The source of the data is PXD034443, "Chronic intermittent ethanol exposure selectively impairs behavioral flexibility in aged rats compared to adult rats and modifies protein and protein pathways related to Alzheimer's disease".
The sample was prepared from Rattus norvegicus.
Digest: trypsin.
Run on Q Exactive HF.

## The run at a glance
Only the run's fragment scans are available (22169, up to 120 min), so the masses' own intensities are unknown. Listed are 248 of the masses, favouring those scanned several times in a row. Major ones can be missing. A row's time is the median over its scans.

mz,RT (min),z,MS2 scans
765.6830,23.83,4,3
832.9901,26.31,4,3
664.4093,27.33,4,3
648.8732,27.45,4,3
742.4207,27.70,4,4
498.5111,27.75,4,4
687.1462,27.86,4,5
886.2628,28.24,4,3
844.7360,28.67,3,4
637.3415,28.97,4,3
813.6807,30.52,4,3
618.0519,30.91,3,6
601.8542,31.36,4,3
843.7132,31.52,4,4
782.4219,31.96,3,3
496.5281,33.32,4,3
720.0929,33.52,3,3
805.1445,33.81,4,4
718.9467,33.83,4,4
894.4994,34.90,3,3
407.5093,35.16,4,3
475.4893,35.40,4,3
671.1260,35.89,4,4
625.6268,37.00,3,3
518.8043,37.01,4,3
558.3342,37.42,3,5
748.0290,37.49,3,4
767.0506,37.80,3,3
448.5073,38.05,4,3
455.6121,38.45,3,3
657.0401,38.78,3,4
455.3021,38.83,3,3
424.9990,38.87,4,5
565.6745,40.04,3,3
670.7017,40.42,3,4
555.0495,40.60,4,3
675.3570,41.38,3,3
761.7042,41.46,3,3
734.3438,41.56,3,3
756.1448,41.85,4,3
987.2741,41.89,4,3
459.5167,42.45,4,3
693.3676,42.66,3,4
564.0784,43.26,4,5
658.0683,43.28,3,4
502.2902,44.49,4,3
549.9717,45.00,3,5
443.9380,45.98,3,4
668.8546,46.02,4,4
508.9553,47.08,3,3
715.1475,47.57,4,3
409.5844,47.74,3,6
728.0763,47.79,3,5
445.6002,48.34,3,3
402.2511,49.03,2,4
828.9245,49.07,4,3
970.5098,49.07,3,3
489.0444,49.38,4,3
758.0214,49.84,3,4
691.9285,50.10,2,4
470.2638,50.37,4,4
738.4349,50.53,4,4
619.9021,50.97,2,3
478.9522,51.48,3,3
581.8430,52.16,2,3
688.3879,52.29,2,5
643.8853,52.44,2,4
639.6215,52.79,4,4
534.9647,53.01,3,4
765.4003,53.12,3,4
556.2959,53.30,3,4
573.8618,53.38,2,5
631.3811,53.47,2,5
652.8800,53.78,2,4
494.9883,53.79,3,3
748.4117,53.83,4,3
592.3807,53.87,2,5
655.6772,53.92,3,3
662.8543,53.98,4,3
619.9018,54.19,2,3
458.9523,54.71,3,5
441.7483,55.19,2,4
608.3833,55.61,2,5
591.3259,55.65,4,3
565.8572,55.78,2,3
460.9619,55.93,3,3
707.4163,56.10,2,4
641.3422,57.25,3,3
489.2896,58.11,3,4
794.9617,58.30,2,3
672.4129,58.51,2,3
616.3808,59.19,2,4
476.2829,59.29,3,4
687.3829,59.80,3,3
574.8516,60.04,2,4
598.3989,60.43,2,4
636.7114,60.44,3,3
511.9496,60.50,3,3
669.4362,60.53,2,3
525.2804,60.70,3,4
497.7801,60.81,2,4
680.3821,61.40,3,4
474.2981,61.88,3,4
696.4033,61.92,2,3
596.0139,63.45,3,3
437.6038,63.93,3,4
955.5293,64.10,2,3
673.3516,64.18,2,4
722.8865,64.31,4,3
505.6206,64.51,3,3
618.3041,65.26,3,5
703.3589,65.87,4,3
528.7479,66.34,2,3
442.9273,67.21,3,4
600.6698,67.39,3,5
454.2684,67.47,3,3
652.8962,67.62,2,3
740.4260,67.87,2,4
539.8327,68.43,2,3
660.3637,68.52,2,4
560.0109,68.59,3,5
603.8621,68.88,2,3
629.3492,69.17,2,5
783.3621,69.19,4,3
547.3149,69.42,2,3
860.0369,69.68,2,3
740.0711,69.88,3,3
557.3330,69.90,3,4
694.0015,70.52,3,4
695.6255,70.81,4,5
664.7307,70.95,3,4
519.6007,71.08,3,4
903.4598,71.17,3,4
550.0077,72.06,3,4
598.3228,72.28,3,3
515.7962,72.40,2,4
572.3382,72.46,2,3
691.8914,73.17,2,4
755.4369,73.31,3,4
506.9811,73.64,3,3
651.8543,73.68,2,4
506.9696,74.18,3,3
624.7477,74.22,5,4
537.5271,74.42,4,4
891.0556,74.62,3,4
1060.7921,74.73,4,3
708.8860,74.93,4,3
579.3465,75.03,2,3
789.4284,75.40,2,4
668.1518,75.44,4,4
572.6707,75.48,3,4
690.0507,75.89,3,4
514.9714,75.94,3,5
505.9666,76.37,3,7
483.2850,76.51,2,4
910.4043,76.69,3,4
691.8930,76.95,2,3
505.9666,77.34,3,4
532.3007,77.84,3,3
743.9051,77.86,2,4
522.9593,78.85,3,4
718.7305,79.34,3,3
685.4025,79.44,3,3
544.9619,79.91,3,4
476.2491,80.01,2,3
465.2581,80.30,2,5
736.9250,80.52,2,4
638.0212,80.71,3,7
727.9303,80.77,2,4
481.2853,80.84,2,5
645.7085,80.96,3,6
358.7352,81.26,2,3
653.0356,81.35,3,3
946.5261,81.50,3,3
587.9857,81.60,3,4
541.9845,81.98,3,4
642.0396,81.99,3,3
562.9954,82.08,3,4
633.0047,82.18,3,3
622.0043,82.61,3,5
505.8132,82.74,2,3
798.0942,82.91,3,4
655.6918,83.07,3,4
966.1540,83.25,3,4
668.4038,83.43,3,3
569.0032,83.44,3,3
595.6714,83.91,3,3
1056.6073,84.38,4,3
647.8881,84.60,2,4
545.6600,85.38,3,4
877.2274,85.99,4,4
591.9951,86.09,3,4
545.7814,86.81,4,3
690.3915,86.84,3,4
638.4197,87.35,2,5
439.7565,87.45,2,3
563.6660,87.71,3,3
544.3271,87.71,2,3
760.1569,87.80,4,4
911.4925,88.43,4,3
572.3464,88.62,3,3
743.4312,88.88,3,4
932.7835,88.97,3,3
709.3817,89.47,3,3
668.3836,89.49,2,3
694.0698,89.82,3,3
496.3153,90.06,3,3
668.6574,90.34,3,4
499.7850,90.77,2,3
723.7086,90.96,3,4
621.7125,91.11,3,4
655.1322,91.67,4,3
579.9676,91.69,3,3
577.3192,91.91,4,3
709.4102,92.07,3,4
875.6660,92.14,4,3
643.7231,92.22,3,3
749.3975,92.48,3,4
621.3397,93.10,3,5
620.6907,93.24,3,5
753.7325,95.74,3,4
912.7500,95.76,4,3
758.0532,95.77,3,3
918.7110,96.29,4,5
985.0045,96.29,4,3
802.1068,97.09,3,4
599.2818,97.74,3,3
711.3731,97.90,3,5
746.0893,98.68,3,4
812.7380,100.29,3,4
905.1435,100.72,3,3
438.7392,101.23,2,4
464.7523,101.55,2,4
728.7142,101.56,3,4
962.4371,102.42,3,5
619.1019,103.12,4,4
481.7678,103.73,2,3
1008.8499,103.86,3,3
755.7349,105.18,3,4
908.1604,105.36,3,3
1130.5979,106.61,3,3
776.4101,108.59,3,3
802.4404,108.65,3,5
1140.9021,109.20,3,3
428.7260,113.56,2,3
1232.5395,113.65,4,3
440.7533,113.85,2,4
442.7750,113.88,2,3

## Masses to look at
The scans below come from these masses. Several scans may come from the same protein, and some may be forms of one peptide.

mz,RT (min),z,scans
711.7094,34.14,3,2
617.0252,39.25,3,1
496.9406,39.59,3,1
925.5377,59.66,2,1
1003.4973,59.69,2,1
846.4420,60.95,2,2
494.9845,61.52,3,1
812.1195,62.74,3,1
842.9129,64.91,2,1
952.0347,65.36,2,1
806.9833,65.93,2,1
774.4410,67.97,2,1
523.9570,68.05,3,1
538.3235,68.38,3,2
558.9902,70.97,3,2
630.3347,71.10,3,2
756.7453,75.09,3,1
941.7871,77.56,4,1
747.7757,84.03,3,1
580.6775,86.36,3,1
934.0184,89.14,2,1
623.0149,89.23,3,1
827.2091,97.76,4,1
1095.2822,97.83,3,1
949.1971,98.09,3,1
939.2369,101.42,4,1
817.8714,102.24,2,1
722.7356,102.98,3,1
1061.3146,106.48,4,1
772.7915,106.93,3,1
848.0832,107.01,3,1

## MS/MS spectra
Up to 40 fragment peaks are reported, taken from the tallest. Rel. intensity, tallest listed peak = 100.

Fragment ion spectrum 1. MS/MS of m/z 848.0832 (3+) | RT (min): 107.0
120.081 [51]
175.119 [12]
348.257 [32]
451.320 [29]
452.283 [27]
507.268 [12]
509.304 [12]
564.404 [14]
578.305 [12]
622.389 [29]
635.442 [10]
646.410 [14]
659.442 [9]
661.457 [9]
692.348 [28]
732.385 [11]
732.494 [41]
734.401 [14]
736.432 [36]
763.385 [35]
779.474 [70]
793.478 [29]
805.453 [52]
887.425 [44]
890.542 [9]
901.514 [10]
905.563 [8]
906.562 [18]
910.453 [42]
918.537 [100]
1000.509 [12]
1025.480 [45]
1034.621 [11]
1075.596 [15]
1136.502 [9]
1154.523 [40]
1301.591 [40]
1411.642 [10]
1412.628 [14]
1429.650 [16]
ID: (tmtpro)-FGINC(triox)LIQFEDFANANAFR - 0.90
From: Malic enzyme (Me3, A0A0G2K4C6)
Interpreted peaks:
175.119	y1
507.268	y4
578.305	y5
692.348	y6
763.385	y7
910.453	y8
1025.480	y9
1154.523	y10
1301.591	y11
1429.650	y12
452.283	b1
509.304	b2
622.389	b3
736.432	b4
887.425	b5
1000.509	b6
1136.502	y10-18
1411.642	y12-18
1412.628	y12-17
120.081	Imm-F

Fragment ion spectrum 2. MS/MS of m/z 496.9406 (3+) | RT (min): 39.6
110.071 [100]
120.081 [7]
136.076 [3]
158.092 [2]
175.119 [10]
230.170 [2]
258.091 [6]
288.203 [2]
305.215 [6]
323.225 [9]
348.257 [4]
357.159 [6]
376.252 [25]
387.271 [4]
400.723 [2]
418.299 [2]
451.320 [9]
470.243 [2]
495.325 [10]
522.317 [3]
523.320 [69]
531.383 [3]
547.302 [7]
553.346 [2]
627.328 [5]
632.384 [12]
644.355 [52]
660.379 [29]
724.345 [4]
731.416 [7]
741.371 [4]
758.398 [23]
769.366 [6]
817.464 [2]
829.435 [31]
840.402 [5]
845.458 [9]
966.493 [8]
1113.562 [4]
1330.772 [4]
ID: (tmtpro)-AFHANPC(cam)VLR - 0.99
From: LIM domain 7 (Lmo7, A0ABK0LP56)
Interpreted peaks:
175.119	y1
288.203	y2
387.271	y3
547.302	y4
644.355	y5
758.398	y6
829.435	y7
966.493	y8
1113.562	y9
376.252	b1
523.320	b2
660.379	b3
731.416	b4
845.458	b5
158.092	y1-17
627.328	y5-17
741.371	y6-17
348.257	a1
495.325	a2
632.384	a3
817.464	a5
258.091	int PC(cam)
357.159	int PC(cam)V
470.243	int PC(cam)VL
110.071	Imm-H
120.081	Imm-F
305.215	cleaved tag

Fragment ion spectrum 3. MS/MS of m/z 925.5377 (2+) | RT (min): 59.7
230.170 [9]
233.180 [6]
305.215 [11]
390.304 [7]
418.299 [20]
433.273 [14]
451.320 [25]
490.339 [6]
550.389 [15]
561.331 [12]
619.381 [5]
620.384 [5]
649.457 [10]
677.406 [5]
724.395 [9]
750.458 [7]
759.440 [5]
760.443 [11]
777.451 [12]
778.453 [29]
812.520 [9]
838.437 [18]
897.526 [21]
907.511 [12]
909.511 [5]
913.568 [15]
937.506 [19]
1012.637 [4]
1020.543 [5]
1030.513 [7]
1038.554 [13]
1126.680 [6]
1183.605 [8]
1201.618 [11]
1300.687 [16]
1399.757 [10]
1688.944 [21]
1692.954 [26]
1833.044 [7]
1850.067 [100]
ID: (tmtpro)-QQYNVTYVVK(tmtpro) - 0.99
From: Filamin B (Flnb, A0A0G2JXT8)
Interpreted peaks:
451.320	y1
550.389	y2
649.457	y3
812.520	y4
913.568	y5
1012.637	y6
1126.680	y7
433.273	b1
561.331	b2
724.395	b3
838.437	b4
937.506	b5
1038.554	b6
1201.618	b7
1300.687	b8
1399.757	b9
1020.543	b6-18
1183.605	b7-18
909.511	a5
1850.067	parent
305.215	cleaved tag

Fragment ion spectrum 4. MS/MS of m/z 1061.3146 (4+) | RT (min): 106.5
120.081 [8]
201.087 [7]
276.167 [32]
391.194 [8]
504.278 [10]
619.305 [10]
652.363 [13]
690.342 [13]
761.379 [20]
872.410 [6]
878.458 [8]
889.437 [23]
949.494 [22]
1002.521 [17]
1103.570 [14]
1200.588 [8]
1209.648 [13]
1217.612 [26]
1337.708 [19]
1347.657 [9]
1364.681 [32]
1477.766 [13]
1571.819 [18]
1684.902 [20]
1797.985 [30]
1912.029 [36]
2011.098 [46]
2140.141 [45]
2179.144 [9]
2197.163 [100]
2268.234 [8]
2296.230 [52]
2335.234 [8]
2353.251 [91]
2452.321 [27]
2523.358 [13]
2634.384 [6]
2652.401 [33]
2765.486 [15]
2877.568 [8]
ID: (tmtpro)-FEAPEALFQPHLINVEGVGVAELLFNTIQAADIDTR - 0.99
From: Actin-related protein 2 (Actr2, Q5M7U6)
Interpreted peaks:
276.167	y2
391.194	y3
504.278	y4
619.305	y5
690.342	y6
761.379	y7
889.437	y8
1002.521	y9
1103.570	y10
1217.612	y11
1364.681	y12
1477.766	y13
652.363	b3
878.458	b5
949.494	b6
1209.648	b8
1337.708	b9
1571.819	b11
1684.902	b12
1797.985	b13
1912.029	b14
2011.098	b15
2140.141	b16
2197.163	b17
2296.230	b18
2353.251	b19
2452.321	b20
2523.358	b21
2652.401	b22
2765.486	b23
872.410	y8-17
1200.588	y11-17
1347.657	y12-17
2179.144	b17-18
2335.234	b19-18
2634.384	b22-18
2268.234	a18
201.087	int EA
120.081	Imm-F

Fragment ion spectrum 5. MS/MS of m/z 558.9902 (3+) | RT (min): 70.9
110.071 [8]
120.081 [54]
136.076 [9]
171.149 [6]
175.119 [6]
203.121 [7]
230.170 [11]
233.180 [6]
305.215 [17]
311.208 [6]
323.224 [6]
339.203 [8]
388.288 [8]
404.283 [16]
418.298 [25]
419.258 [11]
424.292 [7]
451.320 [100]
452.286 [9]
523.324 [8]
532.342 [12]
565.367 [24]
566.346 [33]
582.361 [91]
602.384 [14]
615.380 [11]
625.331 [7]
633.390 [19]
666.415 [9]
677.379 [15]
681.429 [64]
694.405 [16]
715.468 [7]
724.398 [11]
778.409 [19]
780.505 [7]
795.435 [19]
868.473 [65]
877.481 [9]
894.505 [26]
ID: (tmtpro)-LFTSDLQDK(tmtpro) - 0.95
From: Nucleoporin 37 (Nup37, A0A8I6GDJ4)
Interpreted peaks:
451.320	y1
566.346	y2
694.405	y3
418.298	b1
565.367	b2
666.415	b3
868.473	b5
677.379	y3-17
120.081	Imm-F
305.215	cleaved tag

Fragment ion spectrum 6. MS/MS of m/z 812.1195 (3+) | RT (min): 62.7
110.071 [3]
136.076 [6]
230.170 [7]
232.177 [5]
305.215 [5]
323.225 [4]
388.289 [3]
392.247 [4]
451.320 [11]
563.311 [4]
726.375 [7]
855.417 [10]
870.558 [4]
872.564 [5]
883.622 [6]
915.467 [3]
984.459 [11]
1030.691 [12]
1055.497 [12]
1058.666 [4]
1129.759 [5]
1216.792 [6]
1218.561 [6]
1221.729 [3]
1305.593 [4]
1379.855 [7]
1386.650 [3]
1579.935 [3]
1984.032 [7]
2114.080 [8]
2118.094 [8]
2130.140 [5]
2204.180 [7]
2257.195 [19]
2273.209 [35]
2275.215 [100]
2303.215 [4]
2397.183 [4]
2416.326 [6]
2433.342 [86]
ID: (tmtpro)-SNGYEEAYSVFK(tmtpro)K(tmtpro) - 0.99
From: Platelet-activating factor acetylhydrolase IB subunit alpha (Pafah1b1, P63004)
Interpreted peaks:
451.320	y1
883.622	y2
1030.691	y3
1129.759	y4
1216.792	y5
1379.855	y6
1579.935	y8
392.247	b1
563.311	b3
726.375	b4
855.417	b5
984.459	b6
1055.497	b7
1218.561	b8
1305.593	b9
1984.032	b12
1386.650	b10-18
136.076	Imm-Y
305.215	cleaved tag

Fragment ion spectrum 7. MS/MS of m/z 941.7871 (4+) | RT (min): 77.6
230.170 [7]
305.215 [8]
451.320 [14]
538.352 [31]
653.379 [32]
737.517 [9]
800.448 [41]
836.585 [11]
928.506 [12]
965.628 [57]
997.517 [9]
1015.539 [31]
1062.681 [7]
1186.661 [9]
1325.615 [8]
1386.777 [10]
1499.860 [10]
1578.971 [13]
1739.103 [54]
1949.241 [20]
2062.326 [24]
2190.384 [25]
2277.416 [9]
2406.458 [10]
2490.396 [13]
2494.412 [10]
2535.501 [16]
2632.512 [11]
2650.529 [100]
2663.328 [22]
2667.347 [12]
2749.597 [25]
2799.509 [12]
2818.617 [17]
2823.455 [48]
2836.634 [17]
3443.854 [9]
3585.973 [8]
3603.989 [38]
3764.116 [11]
ID: (tmtpro)-K(tmtpro)VEPPFK(tmtpro)PLLQSEEDVSQFDSK(tmtpro) - 0.99
From: Ribosomal protein S6 kinase beta-1 (Rps6kb1, P67999)
Interpreted peaks:
451.320	y1
538.352	y2
653.379	y3
800.448	y4
928.506	y5
1015.539	y6
2799.509	y19
737.517	b1
836.585	b2
965.628	b3
1062.681	b4
1739.103	b7
1949.241	b9
2062.326	b10
2190.384	b11
2277.416	b12
2406.458	b13
2535.501	b14
2650.529	b15
2749.597	b16
2836.634	b17
2632.512	b15-18
2818.617	b17-18
3764.116	parent
305.215	cleaved tag

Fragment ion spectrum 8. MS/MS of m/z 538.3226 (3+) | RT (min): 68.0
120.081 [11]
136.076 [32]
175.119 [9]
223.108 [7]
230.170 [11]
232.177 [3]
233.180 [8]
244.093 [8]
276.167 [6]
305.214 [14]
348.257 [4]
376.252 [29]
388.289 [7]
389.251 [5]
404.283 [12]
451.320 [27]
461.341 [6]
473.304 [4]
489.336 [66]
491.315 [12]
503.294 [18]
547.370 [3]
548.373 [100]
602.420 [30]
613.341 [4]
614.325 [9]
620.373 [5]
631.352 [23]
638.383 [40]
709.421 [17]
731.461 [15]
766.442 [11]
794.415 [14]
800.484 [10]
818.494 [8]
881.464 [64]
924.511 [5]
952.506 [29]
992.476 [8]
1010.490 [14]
ID: (tmtpro)-VSFAGDAIPK(tmtpro) - 0.99
From: Filamin B (Flnb, A0A0G2JXT8)
Interpreted peaks:
451.320	y1
548.373	y2
404.283	b1
491.315	b2
638.383	b3
709.421	b4
766.442	b5
881.464	b6
952.506	b7
473.304	b2-18
620.373	b3-18
924.511	a7
244.093	int AGD
120.081	Imm-F
305.214	cleaved tag
Probably mixed in: (tmtpro)-ALIESYQNLTR, charge 3, m/z 537.97; its peaks: y1 175.119, y2 276.167, y3 389.251, b2 489.336, y4 503.294, b3 602.420, y5 631.352, b4 731.461, y6 794.415, b5 818.494, y8 1010.490

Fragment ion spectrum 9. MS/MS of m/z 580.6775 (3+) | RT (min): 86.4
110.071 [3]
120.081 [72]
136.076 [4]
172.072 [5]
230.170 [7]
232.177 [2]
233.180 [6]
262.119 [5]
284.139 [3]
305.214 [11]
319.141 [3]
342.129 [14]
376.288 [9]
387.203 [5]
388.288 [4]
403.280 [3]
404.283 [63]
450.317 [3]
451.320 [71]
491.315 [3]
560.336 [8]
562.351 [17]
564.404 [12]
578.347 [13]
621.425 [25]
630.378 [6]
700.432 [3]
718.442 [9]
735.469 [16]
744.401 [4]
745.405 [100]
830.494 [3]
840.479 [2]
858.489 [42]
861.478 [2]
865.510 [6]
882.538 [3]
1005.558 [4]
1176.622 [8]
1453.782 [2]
ID: (tmtpro)-VPEDLFNGLK(tmtpro) - 0.99
From: Tetratricopeptide repeat domain 1 (Ttc1, A0ABK0LFF9)
Interpreted peaks:
451.320	y1
564.404	y2
621.425	y3
735.469	y4
882.538	y5
404.283	b1
630.378	b3
745.405	b4
858.489	b5
1005.558	b6
1176.622	b8
718.442	y4-17
865.510	y5-17
840.479	b5-18
376.288	a1
830.494	a5
172.072	int NG
262.119	int FN
319.141	int FNG
342.129	int PED
120.081	Imm-F
305.214	cleaved tag

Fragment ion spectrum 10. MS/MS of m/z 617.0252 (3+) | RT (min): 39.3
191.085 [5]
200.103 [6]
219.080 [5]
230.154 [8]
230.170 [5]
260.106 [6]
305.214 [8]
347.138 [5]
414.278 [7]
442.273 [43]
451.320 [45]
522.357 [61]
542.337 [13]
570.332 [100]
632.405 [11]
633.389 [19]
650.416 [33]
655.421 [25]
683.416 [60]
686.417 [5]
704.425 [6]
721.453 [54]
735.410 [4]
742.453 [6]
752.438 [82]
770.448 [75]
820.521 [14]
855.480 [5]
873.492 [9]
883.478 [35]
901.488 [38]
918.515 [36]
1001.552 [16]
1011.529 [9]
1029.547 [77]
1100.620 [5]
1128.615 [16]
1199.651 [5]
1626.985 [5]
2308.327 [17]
ID: (tmtpro)-HQISMQVAQAK(tmtpro) - 0.99
From: 1-acyl-sn-glycerol-3-phosphate acyltransferase delta (Agpat4, Q924S1)
Interpreted peaks:
451.320	y1
522.357	y2
650.416	y3
721.453	y4
820.521	y5
442.273	b1
570.332	b2
683.416	b3
770.448	b4
901.488	b5
1029.547	b6
1128.615	b7
1199.651	b8
632.405	y3-18
633.389	y3-17
704.425	y4-17
752.438	b4-18
883.478	b5-18
1011.529	b6-18
414.278	a1
542.337	a2
655.421	a3
742.453	a4
873.492	a5
1001.552	a6
1100.620	a7
191.085	int SM-28
200.103	int AQ
219.080	int SM
260.106	int MQ
347.138	int SMQ
305.214	cleaved tag

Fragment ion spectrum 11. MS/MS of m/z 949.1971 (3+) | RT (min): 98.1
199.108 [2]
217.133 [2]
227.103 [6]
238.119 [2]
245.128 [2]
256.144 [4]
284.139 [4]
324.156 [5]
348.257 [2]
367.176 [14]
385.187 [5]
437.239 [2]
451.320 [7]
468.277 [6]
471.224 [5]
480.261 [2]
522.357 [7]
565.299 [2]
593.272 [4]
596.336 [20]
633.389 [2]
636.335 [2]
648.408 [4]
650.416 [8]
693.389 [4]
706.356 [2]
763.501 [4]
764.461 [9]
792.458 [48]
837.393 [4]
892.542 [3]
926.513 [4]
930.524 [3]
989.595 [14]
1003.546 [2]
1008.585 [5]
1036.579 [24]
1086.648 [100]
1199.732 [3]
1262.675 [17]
ID: (tmtpro)-YQPVPFPEPWTLPPEIQAK(tmtpro) - 0.99
From: LIM domain 7 (Lmo7, A0ABK0LP56)
Interpreted peaks:
451.320	y1
522.357	y2
650.416	y3
763.501	y4
892.542	y5
989.595	y6
1086.648	y7
1199.732	y8
468.277	b1
596.336	b2
693.389	b3
792.458	b4
1036.579	b6
1262.675	b8
633.389	y3-17
764.461	a4
1008.585	a6
199.108	int PE-28
217.133	int PF-28
227.103	int PE
245.128	int PF
256.144	int PW-28
284.139	int PW
324.156	int PEP
367.176	int PWT-18
385.187	int PWT
437.239	int LPPE
471.224	int PFPE
565.299	int PPEIQ
636.335	int PPEIQA

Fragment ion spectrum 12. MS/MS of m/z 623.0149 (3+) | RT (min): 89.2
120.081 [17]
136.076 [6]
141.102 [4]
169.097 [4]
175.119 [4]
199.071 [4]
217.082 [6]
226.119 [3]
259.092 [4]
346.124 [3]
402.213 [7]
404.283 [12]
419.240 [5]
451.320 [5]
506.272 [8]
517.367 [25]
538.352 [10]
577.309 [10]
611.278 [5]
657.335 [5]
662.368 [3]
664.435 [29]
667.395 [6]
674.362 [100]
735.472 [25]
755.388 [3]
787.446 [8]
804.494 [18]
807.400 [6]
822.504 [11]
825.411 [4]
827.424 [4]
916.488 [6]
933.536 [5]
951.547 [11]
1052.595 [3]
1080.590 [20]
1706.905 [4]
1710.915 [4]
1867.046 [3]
ID: (tmtpro)-VLFASEEIPASPFR - 0.99
From: Filamin B (Flnb, A0A0G2JXT8)
Interpreted peaks:
175.119	y1
419.240	y3
506.272	y4
577.309	y5
674.362	y6
787.446	y7
916.488	y8
404.283	b1
517.367	b2
664.435	b3
735.472	b4
822.504	b5
951.547	b6
1080.590	b7
402.213	y3-17
657.335	y6-17
804.494	b5-18
933.536	b6-18
1052.595	a7
141.102	int PA-28
169.097	int PA
199.071	int SE-18
217.082	int SE
259.092	int EE
346.124	int SEE
120.081	Imm-F

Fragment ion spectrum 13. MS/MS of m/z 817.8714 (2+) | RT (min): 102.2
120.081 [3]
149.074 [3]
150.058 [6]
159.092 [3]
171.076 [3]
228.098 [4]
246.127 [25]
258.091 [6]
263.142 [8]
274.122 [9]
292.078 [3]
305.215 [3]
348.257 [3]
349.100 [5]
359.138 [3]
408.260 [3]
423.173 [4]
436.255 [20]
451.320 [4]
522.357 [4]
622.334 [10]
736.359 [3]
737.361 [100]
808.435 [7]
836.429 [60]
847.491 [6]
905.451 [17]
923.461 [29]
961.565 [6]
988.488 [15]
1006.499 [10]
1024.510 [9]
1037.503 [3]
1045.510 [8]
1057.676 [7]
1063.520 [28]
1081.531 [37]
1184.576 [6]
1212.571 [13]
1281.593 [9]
ID: (tmtpro)-MWDVSTGMC(cam)LM - 0.99
From: Platelet-activating factor acetylhydrolase IB subunit alpha (Pafah1b1, P63004)
Interpreted peaks:
150.058	y1
263.142	y2
423.173	y3
436.255	b1
622.334	b2
737.361	b3
836.429	b4
923.461	b5
1024.510	b6
1081.531	b7
1212.571	b8
905.451	b5-18
1006.499	b6-18
1063.520	b7-18
408.260	a1
808.435	a4
1184.576	a8
246.127	int C(cam)L-28
274.122	int C(cam)L
292.078	int MC(cam)
349.100	int GMC(cam)
159.092	Imm-W
305.215	cleaved tag

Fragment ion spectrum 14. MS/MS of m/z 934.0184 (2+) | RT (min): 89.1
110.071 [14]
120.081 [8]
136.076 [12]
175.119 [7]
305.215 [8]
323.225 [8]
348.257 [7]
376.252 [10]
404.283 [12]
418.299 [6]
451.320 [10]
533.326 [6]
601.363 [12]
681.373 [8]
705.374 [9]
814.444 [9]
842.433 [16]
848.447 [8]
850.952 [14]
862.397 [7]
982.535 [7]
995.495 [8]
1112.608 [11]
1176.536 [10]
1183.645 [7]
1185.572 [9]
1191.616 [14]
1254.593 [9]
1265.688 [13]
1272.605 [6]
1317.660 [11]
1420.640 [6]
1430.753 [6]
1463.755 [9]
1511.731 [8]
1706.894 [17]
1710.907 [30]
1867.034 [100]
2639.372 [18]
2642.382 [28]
ID: (tmtpro)-VLFASEEIPASPFR - 0.60; alternatively other - 0.40
From: Filamin B (Flnb, A0A0G2JXT8), if the peptide is right
Interpreted peaks:
175.119	y1
1463.755	y13
404.283	b1
1185.572	y11-18
1867.034	parent
120.081	Imm-F
305.215	cleaved tag

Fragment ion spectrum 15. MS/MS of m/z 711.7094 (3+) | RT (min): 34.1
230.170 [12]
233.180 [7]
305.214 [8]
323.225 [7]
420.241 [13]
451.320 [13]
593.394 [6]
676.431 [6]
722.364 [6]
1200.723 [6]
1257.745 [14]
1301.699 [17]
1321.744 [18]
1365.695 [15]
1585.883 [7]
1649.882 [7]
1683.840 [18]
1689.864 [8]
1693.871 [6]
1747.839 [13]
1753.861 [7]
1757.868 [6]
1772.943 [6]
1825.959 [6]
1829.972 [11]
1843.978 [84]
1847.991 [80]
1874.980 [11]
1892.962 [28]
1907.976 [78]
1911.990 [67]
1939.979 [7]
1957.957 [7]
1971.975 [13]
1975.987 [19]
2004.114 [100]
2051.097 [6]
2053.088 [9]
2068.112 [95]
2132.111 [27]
ID: none found

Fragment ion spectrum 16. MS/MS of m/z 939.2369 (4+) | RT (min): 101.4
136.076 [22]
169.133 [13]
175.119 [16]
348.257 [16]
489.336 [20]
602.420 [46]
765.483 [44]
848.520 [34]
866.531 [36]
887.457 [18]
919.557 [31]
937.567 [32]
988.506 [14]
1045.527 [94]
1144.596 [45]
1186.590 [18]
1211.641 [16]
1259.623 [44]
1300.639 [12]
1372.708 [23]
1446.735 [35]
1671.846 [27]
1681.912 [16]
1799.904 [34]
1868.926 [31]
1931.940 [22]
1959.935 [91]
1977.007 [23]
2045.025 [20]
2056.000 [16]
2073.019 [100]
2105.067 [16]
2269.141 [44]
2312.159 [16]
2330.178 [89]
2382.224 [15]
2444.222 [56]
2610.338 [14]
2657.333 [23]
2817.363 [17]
ID: unassigned

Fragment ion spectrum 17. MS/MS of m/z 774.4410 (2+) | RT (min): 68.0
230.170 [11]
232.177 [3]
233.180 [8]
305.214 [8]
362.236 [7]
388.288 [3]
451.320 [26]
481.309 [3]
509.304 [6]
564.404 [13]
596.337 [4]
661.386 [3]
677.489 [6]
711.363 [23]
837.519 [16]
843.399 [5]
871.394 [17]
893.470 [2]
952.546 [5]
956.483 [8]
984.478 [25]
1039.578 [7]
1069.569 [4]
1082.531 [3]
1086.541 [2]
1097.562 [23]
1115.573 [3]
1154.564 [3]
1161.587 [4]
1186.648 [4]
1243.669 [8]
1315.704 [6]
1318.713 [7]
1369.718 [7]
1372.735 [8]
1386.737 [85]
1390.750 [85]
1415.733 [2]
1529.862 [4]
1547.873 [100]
ID: (tmtpro)-GFSDC(cam)LLK(tmtpro) - 0.99
From: Neuritin (Nrn1, O08957)
Interpreted peaks:
451.320	y1
564.404	y2
677.489	y3
837.519	y4
952.546	y5
1039.578	y6
1186.648	y7
362.236	b1
509.304	b2
596.337	b3
711.363	b4
871.394	b5
984.478	b6
1097.562	b7
481.309	a2
843.399	a5
956.483	a6
1069.569	a7
1547.873	parent
305.214	cleaved tag

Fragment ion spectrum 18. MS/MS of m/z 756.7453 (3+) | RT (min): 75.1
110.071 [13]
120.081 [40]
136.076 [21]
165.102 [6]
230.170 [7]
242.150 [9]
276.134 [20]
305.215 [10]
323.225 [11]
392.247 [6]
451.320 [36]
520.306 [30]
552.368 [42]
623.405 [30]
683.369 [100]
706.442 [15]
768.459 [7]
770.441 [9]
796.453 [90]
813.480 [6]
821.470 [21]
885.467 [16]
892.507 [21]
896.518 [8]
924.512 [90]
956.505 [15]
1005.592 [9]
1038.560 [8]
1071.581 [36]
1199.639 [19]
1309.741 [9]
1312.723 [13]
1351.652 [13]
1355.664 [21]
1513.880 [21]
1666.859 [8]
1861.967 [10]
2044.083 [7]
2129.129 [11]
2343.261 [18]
ID: (tmtpro)-SQYLQFQLADM(ox)ATK(tmtpro) - 0.99
From: Isobutyryl-CoA dehydrogenase, mitochondrial (Acad8, A0A8I5ZQL5)
Interpreted peaks:
451.320	y1
552.368	y2
623.405	y3
770.441	y4
885.467	y5
956.505	y6
392.247	b1
520.306	b2
683.369	b3
796.453	b4
924.512	b5
1071.581	b6
1199.639	b7
1312.723	b8
706.442	y4-64
821.470	y5-64
892.507	y6-64
1005.592	y7-64
768.459	a4
896.518	a5
242.150	int LQ
276.134	int QF
120.081	Imm-F
136.076	Imm-Y
305.215	cleaved tag

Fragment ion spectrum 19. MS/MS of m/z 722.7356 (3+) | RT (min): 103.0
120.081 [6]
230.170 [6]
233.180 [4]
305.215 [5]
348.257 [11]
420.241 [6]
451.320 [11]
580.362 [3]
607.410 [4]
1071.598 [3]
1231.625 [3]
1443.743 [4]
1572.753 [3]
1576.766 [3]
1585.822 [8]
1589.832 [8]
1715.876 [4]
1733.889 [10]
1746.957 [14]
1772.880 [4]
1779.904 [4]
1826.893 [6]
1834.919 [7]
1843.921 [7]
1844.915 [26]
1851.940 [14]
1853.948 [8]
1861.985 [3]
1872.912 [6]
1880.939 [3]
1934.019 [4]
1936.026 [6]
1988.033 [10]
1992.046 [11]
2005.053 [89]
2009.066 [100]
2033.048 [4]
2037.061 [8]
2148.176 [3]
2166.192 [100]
ID: unassigned

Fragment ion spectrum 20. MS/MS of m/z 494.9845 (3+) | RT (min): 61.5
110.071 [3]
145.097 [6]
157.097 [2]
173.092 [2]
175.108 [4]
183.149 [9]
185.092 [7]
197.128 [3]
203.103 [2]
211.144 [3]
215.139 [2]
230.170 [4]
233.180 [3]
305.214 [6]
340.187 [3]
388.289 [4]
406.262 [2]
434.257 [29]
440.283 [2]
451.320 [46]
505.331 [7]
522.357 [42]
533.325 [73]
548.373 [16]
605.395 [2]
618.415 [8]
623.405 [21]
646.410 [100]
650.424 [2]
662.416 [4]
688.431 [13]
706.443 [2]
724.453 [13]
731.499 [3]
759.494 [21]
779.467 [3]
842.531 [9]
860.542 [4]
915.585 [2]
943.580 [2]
ID: (tmtpro)-EVLLTTAK(tmtpro) - 0.99
From: Diacylglycerol kinase zeta (Dgkz, O08560)
Interpreted peaks:
451.320	y1
522.357	y2
623.405	y3
724.453	y4
434.257	b1
533.325	b2
646.410	b3
759.494	b4
860.542	b5
605.395	y3-18
706.443	y4-18
842.531	b5-18
943.580	b6-18
406.262	a1
505.331	a2
618.415	a3
731.499	a4
145.097	int TA-28
173.092	int TA
175.108	int TT-28
185.092	int TT-18
197.128	int LT-18
203.103	int TT
215.139	int LT
305.214	cleaved tag

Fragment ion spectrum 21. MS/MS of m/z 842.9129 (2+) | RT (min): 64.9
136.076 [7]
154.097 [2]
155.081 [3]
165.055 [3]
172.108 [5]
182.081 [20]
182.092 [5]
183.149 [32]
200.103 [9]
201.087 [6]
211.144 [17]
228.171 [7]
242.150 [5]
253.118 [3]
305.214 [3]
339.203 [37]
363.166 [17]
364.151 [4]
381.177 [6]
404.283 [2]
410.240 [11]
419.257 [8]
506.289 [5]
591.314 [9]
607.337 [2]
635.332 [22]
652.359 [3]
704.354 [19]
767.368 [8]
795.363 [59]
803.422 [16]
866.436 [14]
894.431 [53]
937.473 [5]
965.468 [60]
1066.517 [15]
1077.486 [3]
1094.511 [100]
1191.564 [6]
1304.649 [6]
ID: (tmtpro)-NSEC(cam)VAEPIQAY - 0.99
From: Xaa-Pro aminopeptidase 1 (Xpnpep1, O54975)
Interpreted peaks:
182.081	y1
253.118	y2
381.177	y3
591.314	y5
419.257	b1
506.289	b2
635.332	b3
795.363	b4
894.431	b5
965.468	b6
1094.511	b7
1191.564	b8
1304.649	b9
363.166	y3-18
364.151	y3-17
1077.486	b7-17
607.337	a3
767.368	a4
866.436	a5
937.473	a6
1066.517	a7
172.108	int QA-28
183.149	int PI-28
200.103	int QA
201.087	int AE
211.144	int PI
242.150	int IQ
339.203	int PIQ
410.240	int PIQA
136.076	Imm-Y
305.214	cleaved tag

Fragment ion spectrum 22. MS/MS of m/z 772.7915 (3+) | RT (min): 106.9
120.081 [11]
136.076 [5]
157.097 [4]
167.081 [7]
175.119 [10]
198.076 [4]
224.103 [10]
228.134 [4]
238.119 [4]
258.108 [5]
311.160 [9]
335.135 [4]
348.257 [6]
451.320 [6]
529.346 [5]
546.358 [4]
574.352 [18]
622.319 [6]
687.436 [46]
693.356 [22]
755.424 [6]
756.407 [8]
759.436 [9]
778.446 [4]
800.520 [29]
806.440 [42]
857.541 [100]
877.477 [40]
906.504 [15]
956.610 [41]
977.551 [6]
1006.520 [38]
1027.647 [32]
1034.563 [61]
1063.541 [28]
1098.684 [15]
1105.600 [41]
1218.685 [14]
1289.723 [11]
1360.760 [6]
ID: (tmtpro)-PTAIIGVAAIAGAFTEQILR - 0.99
From: Malic enzyme (Me3, A0A0G2K4C6)
Interpreted peaks:
175.119	y1
529.346	y4
759.436	y6
906.504	y7
1034.563	y9
1105.600	y10
1218.685	y11
1289.723	y12
1360.760	y13
574.352	b3
687.436	b4
800.520	b5
857.541	b6
956.610	b7
1027.647	b8
1098.684	b9
546.358	a3
157.097	int GV
228.134	int GVA
258.108	int EQ
120.081	Imm-F

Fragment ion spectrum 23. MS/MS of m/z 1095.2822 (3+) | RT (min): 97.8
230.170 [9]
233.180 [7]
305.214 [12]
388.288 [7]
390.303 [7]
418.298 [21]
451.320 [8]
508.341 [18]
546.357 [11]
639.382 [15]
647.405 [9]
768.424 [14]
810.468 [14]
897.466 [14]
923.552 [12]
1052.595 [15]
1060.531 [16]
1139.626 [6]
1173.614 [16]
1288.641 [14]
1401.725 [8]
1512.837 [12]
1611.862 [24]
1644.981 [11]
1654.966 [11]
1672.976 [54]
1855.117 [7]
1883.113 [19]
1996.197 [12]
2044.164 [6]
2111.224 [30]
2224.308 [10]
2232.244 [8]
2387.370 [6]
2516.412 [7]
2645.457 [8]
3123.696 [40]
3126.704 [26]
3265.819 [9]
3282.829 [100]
ID: (tmtpro)-IQTYLESTK(tmtpro)PIIDLYEEMGK(tmtpro) - 0.99
From: UMP-CMP kinase (Cmpk1, Q4KM73)
Interpreted peaks:
451.320	y1
508.341	y2
639.382	y3
768.424	y4
897.466	y5
1060.531	y6
1173.614	y7
1288.641	y8
1401.725	y9
1611.862	y11
2044.164	y12
2232.244	y14
418.298	b1
546.357	b2
647.405	b3
810.468	b4
923.552	b5
1052.595	b6
1139.626	b7
1672.976	b9
1883.113	b11
1996.197	b12
2111.224	b13
2224.308	b14
2387.370	b15
2516.412	b16
2645.457	b17
1654.966	b9-18
390.303	a1
1644.981	a9
1855.117	a11
305.214	cleaved tag

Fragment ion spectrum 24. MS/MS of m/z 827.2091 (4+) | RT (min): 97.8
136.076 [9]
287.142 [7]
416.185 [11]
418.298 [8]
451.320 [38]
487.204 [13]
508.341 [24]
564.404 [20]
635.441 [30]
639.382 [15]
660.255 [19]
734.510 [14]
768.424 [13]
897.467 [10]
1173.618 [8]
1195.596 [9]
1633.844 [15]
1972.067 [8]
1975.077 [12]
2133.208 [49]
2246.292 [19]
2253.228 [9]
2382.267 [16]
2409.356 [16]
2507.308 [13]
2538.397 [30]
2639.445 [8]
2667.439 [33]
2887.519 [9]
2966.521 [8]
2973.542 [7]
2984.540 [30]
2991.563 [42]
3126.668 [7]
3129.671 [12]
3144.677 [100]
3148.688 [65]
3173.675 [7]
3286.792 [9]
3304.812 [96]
ID: (tmtpro)-IQTYLESTK(tmtpro)PIIDLYEEMGK(tmtpro) with a sodium ion in place of a proton (+21.982 Da) (unlocalised) - 0.40; alternatively other - 0.60
From: UMP-CMP kinase (Cmpk1, Q4KM73), if the peptide is right
Interpreted peaks:
451.320	y1
508.341	y2
639.382	y3
768.424	y4
897.467	y5
1173.618	y7
1633.844	y11
418.298	b1
2133.208	b13
2246.292	b14
2409.356	b15
2538.397	b16
2667.439	b17
2639.445	a17
136.076	Imm-Y

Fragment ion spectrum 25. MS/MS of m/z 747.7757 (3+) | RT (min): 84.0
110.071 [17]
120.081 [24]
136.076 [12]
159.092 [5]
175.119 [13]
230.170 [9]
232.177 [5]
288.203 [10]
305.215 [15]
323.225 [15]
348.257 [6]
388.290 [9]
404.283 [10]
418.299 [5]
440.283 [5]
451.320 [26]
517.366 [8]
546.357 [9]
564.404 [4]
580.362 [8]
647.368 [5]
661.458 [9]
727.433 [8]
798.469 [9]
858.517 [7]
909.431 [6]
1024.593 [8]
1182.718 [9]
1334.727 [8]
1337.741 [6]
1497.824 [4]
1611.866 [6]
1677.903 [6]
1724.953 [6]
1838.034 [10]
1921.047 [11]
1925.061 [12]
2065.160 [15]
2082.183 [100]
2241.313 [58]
ID: (tmtpro)-VLLNAEDK(tmtpro)VFSEIR - 0.99
From: Vacuolar protein sorting-associated protein 33B (Vps33b, Q63616)
Interpreted peaks:
175.119	y1
288.203	y2
1182.718	y7
1497.824	y10
1611.866	y11
1724.953	y12
1838.034	y13
404.283	b1
517.366	b2
2241.313	parent
120.081	Imm-F
305.215	cleaved tag

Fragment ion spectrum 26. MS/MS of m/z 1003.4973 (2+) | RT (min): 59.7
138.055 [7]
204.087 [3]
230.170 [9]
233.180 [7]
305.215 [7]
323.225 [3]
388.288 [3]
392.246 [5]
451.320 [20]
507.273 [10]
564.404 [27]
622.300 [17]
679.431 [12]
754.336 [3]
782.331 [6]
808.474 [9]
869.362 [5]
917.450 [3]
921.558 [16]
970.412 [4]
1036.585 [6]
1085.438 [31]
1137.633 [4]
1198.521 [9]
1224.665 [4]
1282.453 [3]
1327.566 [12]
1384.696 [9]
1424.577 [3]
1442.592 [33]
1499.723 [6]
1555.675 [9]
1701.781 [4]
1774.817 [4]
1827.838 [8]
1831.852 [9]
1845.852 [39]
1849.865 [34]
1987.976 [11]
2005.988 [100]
ID: (tmtpro)-SDDC(cam)STDLEDLK(tmtpro) - 0.99
From: Spire-type actin nucleation factor 1 (Spire1, A0A0G2JZR0)
Interpreted peaks:
451.320	y1
564.404	y2
679.431	y3
808.474	y4
921.558	y5
1036.585	y6
1137.633	y7
1224.665	y8
1384.696	y9
1499.723	y10
392.246	b1
507.273	b2
622.300	b3
782.331	b4
869.362	b5
970.412	b6
1085.438	b7
1198.521	b8
1327.566	b9
1442.592	b10
1555.675	b11
1424.577	b10-18
754.336	a4
2005.988	parent
305.215	cleaved tag

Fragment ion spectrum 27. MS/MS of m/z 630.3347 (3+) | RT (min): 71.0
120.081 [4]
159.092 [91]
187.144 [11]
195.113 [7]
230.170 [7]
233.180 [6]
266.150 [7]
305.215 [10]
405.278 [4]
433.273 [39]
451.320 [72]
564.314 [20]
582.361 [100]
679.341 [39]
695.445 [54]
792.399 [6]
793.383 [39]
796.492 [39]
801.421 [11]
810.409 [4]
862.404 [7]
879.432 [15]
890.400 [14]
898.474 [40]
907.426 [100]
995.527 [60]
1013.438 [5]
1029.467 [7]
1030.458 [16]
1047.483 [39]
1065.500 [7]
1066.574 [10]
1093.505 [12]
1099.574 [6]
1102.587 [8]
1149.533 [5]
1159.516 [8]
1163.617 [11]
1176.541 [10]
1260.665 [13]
ID: (tmtpro)-QMDNNWTLMK(tmtpro) - 0.99
From: Xaa-Pro aminopeptidase 1 (Xpnpep1, O54975)
Interpreted peaks:
451.320	y1
582.361	y2
695.445	y3
796.492	y4
433.273	b1
564.314	b2
679.341	b3
793.383	b4
907.426	b5
1093.505	b6
890.400	b5-17
1176.541	b7-18
405.278	a1
879.432	a5
159.092	Imm-W
305.215	cleaved tag

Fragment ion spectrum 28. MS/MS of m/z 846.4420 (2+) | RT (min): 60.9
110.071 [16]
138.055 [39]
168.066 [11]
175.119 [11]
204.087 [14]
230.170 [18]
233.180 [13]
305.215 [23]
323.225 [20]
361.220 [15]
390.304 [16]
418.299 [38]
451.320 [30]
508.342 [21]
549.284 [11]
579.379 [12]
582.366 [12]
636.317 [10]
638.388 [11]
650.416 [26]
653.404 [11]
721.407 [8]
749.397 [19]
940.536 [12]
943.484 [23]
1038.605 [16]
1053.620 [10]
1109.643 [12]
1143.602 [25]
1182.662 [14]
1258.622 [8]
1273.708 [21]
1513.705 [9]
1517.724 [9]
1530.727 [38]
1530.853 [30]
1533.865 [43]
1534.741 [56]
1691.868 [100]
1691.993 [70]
ID: (tmtpro)-EDSIPQLEDVSR - 0.90
From: Tyrosine 3-monooxygenase (Th, P04177)
Interpreted peaks:
175.119	y1
361.220	y3
943.484	y8
1143.602	y10
1258.622	y11
549.284	b2
636.317	b3
749.397	b4
721.407	a4
1691.868	parent
305.215	cleaved tag

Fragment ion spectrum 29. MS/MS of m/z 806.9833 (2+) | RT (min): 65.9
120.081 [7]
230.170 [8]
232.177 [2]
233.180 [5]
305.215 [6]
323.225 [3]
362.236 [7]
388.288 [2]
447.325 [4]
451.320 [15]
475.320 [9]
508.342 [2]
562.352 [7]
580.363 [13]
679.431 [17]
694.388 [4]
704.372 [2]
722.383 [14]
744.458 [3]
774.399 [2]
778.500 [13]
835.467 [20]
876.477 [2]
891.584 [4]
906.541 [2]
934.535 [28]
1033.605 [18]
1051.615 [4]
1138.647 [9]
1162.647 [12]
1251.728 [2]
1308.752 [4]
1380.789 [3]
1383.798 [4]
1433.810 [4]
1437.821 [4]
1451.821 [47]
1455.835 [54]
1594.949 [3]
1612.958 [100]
ID: (tmtpro)-GISC(cam)IVVEK(tmtpro) - 0.99
From: Isobutyryl-CoA dehydrogenase, mitochondrial (Acad8, A0A8I5ZQL5)
Interpreted peaks:
451.320	y1
580.363	y2
679.431	y3
778.500	y4
891.584	y5
1051.615	y6
1138.647	y7
1251.728	y8
362.236	b1
475.320	b2
562.352	b3
722.383	b4
835.467	b5
934.535	b6
1033.605	b7
1162.647	b8
704.372	b4-18
447.325	a2
694.388	a4
906.541	a6
1612.958	parent
305.215	cleaved tag

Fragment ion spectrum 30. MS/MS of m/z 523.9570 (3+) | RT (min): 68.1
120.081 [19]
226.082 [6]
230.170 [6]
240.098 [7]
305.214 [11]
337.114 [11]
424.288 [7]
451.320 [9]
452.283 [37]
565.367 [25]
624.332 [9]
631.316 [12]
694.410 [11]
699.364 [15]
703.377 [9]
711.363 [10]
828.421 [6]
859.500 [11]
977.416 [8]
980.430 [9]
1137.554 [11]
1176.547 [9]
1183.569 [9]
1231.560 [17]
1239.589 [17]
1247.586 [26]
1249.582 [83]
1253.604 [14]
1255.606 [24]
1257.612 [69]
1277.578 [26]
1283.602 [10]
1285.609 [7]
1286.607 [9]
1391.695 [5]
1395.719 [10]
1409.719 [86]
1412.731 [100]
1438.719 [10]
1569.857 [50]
ID: no reliable match

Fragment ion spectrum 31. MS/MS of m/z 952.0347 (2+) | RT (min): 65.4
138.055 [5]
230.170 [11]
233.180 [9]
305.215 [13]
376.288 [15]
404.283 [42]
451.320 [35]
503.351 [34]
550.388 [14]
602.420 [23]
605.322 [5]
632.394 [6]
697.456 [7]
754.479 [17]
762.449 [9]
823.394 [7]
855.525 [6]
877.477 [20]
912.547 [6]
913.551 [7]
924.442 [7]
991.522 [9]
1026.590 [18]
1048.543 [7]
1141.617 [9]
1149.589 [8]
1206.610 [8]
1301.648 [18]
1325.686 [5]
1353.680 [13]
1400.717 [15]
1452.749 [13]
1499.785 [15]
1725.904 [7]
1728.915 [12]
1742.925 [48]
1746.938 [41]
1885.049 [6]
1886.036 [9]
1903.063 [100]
ID: (tmtpro)-VVVC(cam)DNGTGFVK(tmtpro) - 0.99
From: Actin-related protein 2 (Actr2, Q5M7U6)
Interpreted peaks:
451.320	y1
550.388	y2
697.456	y3
754.479	y4
855.525	y5
912.547	y6
1026.590	y7
1141.617	y8
1301.648	y9
1400.717	y10
1499.785	y11
404.283	b1
503.351	b2
602.420	b3
762.449	b4
877.477	b5
991.522	b6
1048.543	b7
1149.589	b8
1206.610	b9
1353.680	b10
1452.749	b11
376.288	a1
1325.686	a10
1903.063	parent
305.215	cleaved tag
913.551	y6+i

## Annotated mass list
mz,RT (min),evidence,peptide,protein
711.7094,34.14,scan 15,unassigned,-
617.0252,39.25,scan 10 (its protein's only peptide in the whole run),(tmtpro)-HQISMQVAQAK(tmtpro),Agpat4 (rests on one peptide)
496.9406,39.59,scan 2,(tmtpro)-AFHANPC(cam)VLR,Lmo7
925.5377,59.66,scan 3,(tmtpro)-QQYNVTYVVK(tmtpro),Flnb
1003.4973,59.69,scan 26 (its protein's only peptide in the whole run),(tmtpro)-SDDC(cam)STDLEDLK(tmtpro),Spire1 (rests on one peptide)
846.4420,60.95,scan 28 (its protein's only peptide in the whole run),(tmtpro)-EDSIPQLEDVSR,Th (rests on one peptide)
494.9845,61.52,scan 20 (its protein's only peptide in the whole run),(tmtpro)-EVLLTTAK(tmtpro),Dgkz (rests on one peptide)
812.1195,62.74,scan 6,(tmtpro)-SNGYEEAYSVFK(tmtpro)K(tmtpro),Pafah1b1
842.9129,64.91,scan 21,(tmtpro)-NSEC(cam)VAEPIQAY,Xpnpep1
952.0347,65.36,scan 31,(tmtpro)-VVVC(cam)DNGTGFVK(tmtpro),Actr2
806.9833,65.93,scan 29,(tmtpro)-GISC(cam)IVVEK(tmtpro),Acad8
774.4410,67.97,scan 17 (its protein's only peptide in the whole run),(tmtpro)-GFSDC(cam)LLK(tmtpro),Nrn1 (rests on one peptide)
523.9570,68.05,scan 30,unassigned,-
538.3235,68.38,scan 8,(tmtpro)-VSFAGDAIPK(tmtpro),Flnb
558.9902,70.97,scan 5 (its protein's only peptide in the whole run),(tmtpro)-LFTSDLQDK(tmtpro),Nup37 (rests on one peptide)
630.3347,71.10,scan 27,(tmtpro)-QMDNNWTLMK(tmtpro),Xpnpep1
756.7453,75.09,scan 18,(tmtpro)-SQYLQFQLADM(ox)ATK(tmtpro),Acad8
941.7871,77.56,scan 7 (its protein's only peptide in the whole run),(tmtpro)-K(tmtpro)VEPPFK(tmtpro)PLLQSEEDVSQFDSK(tmtpro),Rps6kb1 (rests on one peptide)
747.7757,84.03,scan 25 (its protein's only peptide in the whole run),(tmtpro)-VLLNAEDK(tmtpro)VFSEIR,Vps33b (rests on one peptide)
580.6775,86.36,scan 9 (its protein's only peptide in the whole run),(tmtpro)-VPEDLFNGLK(tmtpro),Ttc1 (rests on one peptide)
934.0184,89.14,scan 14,(tmtpro)-VLFASEEIPASPFR (uncertain),"Flnb, if the peptide is right"
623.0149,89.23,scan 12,(tmtpro)-VLFASEEIPASPFR,Flnb
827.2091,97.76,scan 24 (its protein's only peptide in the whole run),"(tmtpro)-IQTYLESTK(tmtpro)PIIDLYEEMGK(tmtpro), carrying a sodium ion in place of a proton (+21.982 Da) at an undetermined site (only a guess)","Cmpk1, if the peptide is right (rests on one peptide)"
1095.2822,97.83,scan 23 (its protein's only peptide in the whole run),(tmtpro)-IQTYLESTK(tmtpro)PIIDLYEEMGK(tmtpro),Cmpk1 (rests on one peptide)
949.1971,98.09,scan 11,(tmtpro)-YQPVPFPEPWTLPPEIQAK(tmtpro),Lmo7
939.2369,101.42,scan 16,unassigned,-
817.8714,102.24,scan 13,(tmtpro)-MWDVSTGMC(cam)LM,Pafah1b1
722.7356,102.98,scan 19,unassigned,-
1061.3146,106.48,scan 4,(tmtpro)-FEAPEALFQPHLINVEGVGVAELLFNTIQAADIDTR,Actr2
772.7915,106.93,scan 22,(tmtpro)-PTAIIGVAAIAGAFTEQILR,Me3
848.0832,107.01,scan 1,(tmtpro)-FGINC(triox)LIQFEDFANANAFR,Me3

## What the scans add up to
- Scans 1 and 22: 2 peptides of Malic enzyme (Me3, A0A0G2K4C6). These scans cover residues 325-343 and 462-481 of its 658 residues.
- Scans 2 and 11: 2 peptides of LIM domain 7 (Lmo7, A0ABK0LP56). These scans cover residues 470-479 and 538-556 of its 1729 residues.
- Scans 3, 8 and 12: 3 peptides of Filamin B (Flnb, A0A0G2JXT8). These scans cover residues 430-439, 823-836 and 2567-2576 of its 2602 residues. Scan 14 may belong here too.
- Scans 4 and 31: 2 peptides of Actin-related protein 2 (Actr2, Q5M7U6). These scans cover residues 8-19 and 259-294 of its 394 residues.
- Scans 6 and 13: 2 peptides of Platelet-activating factor acetylhydrolase IB subunit alpha (Pafah1b1, P63004). These scans cover residues 21-33 and 322-332 of its 410 residues.
- Scans 18 and 29: 2 peptides of Isobutyryl-CoA dehydrogenase, mitochondrial (Acad8, A0A8I5ZQL5). These scans cover residues 212-220 and 310-323 of its 413 residues.
- Scans 21 and 27: 2 peptides of Xaa-Pro aminopeptidase 1 (Xpnpep1, O54975). These scans cover residues 19-30 and 85-94 of its 623 residues.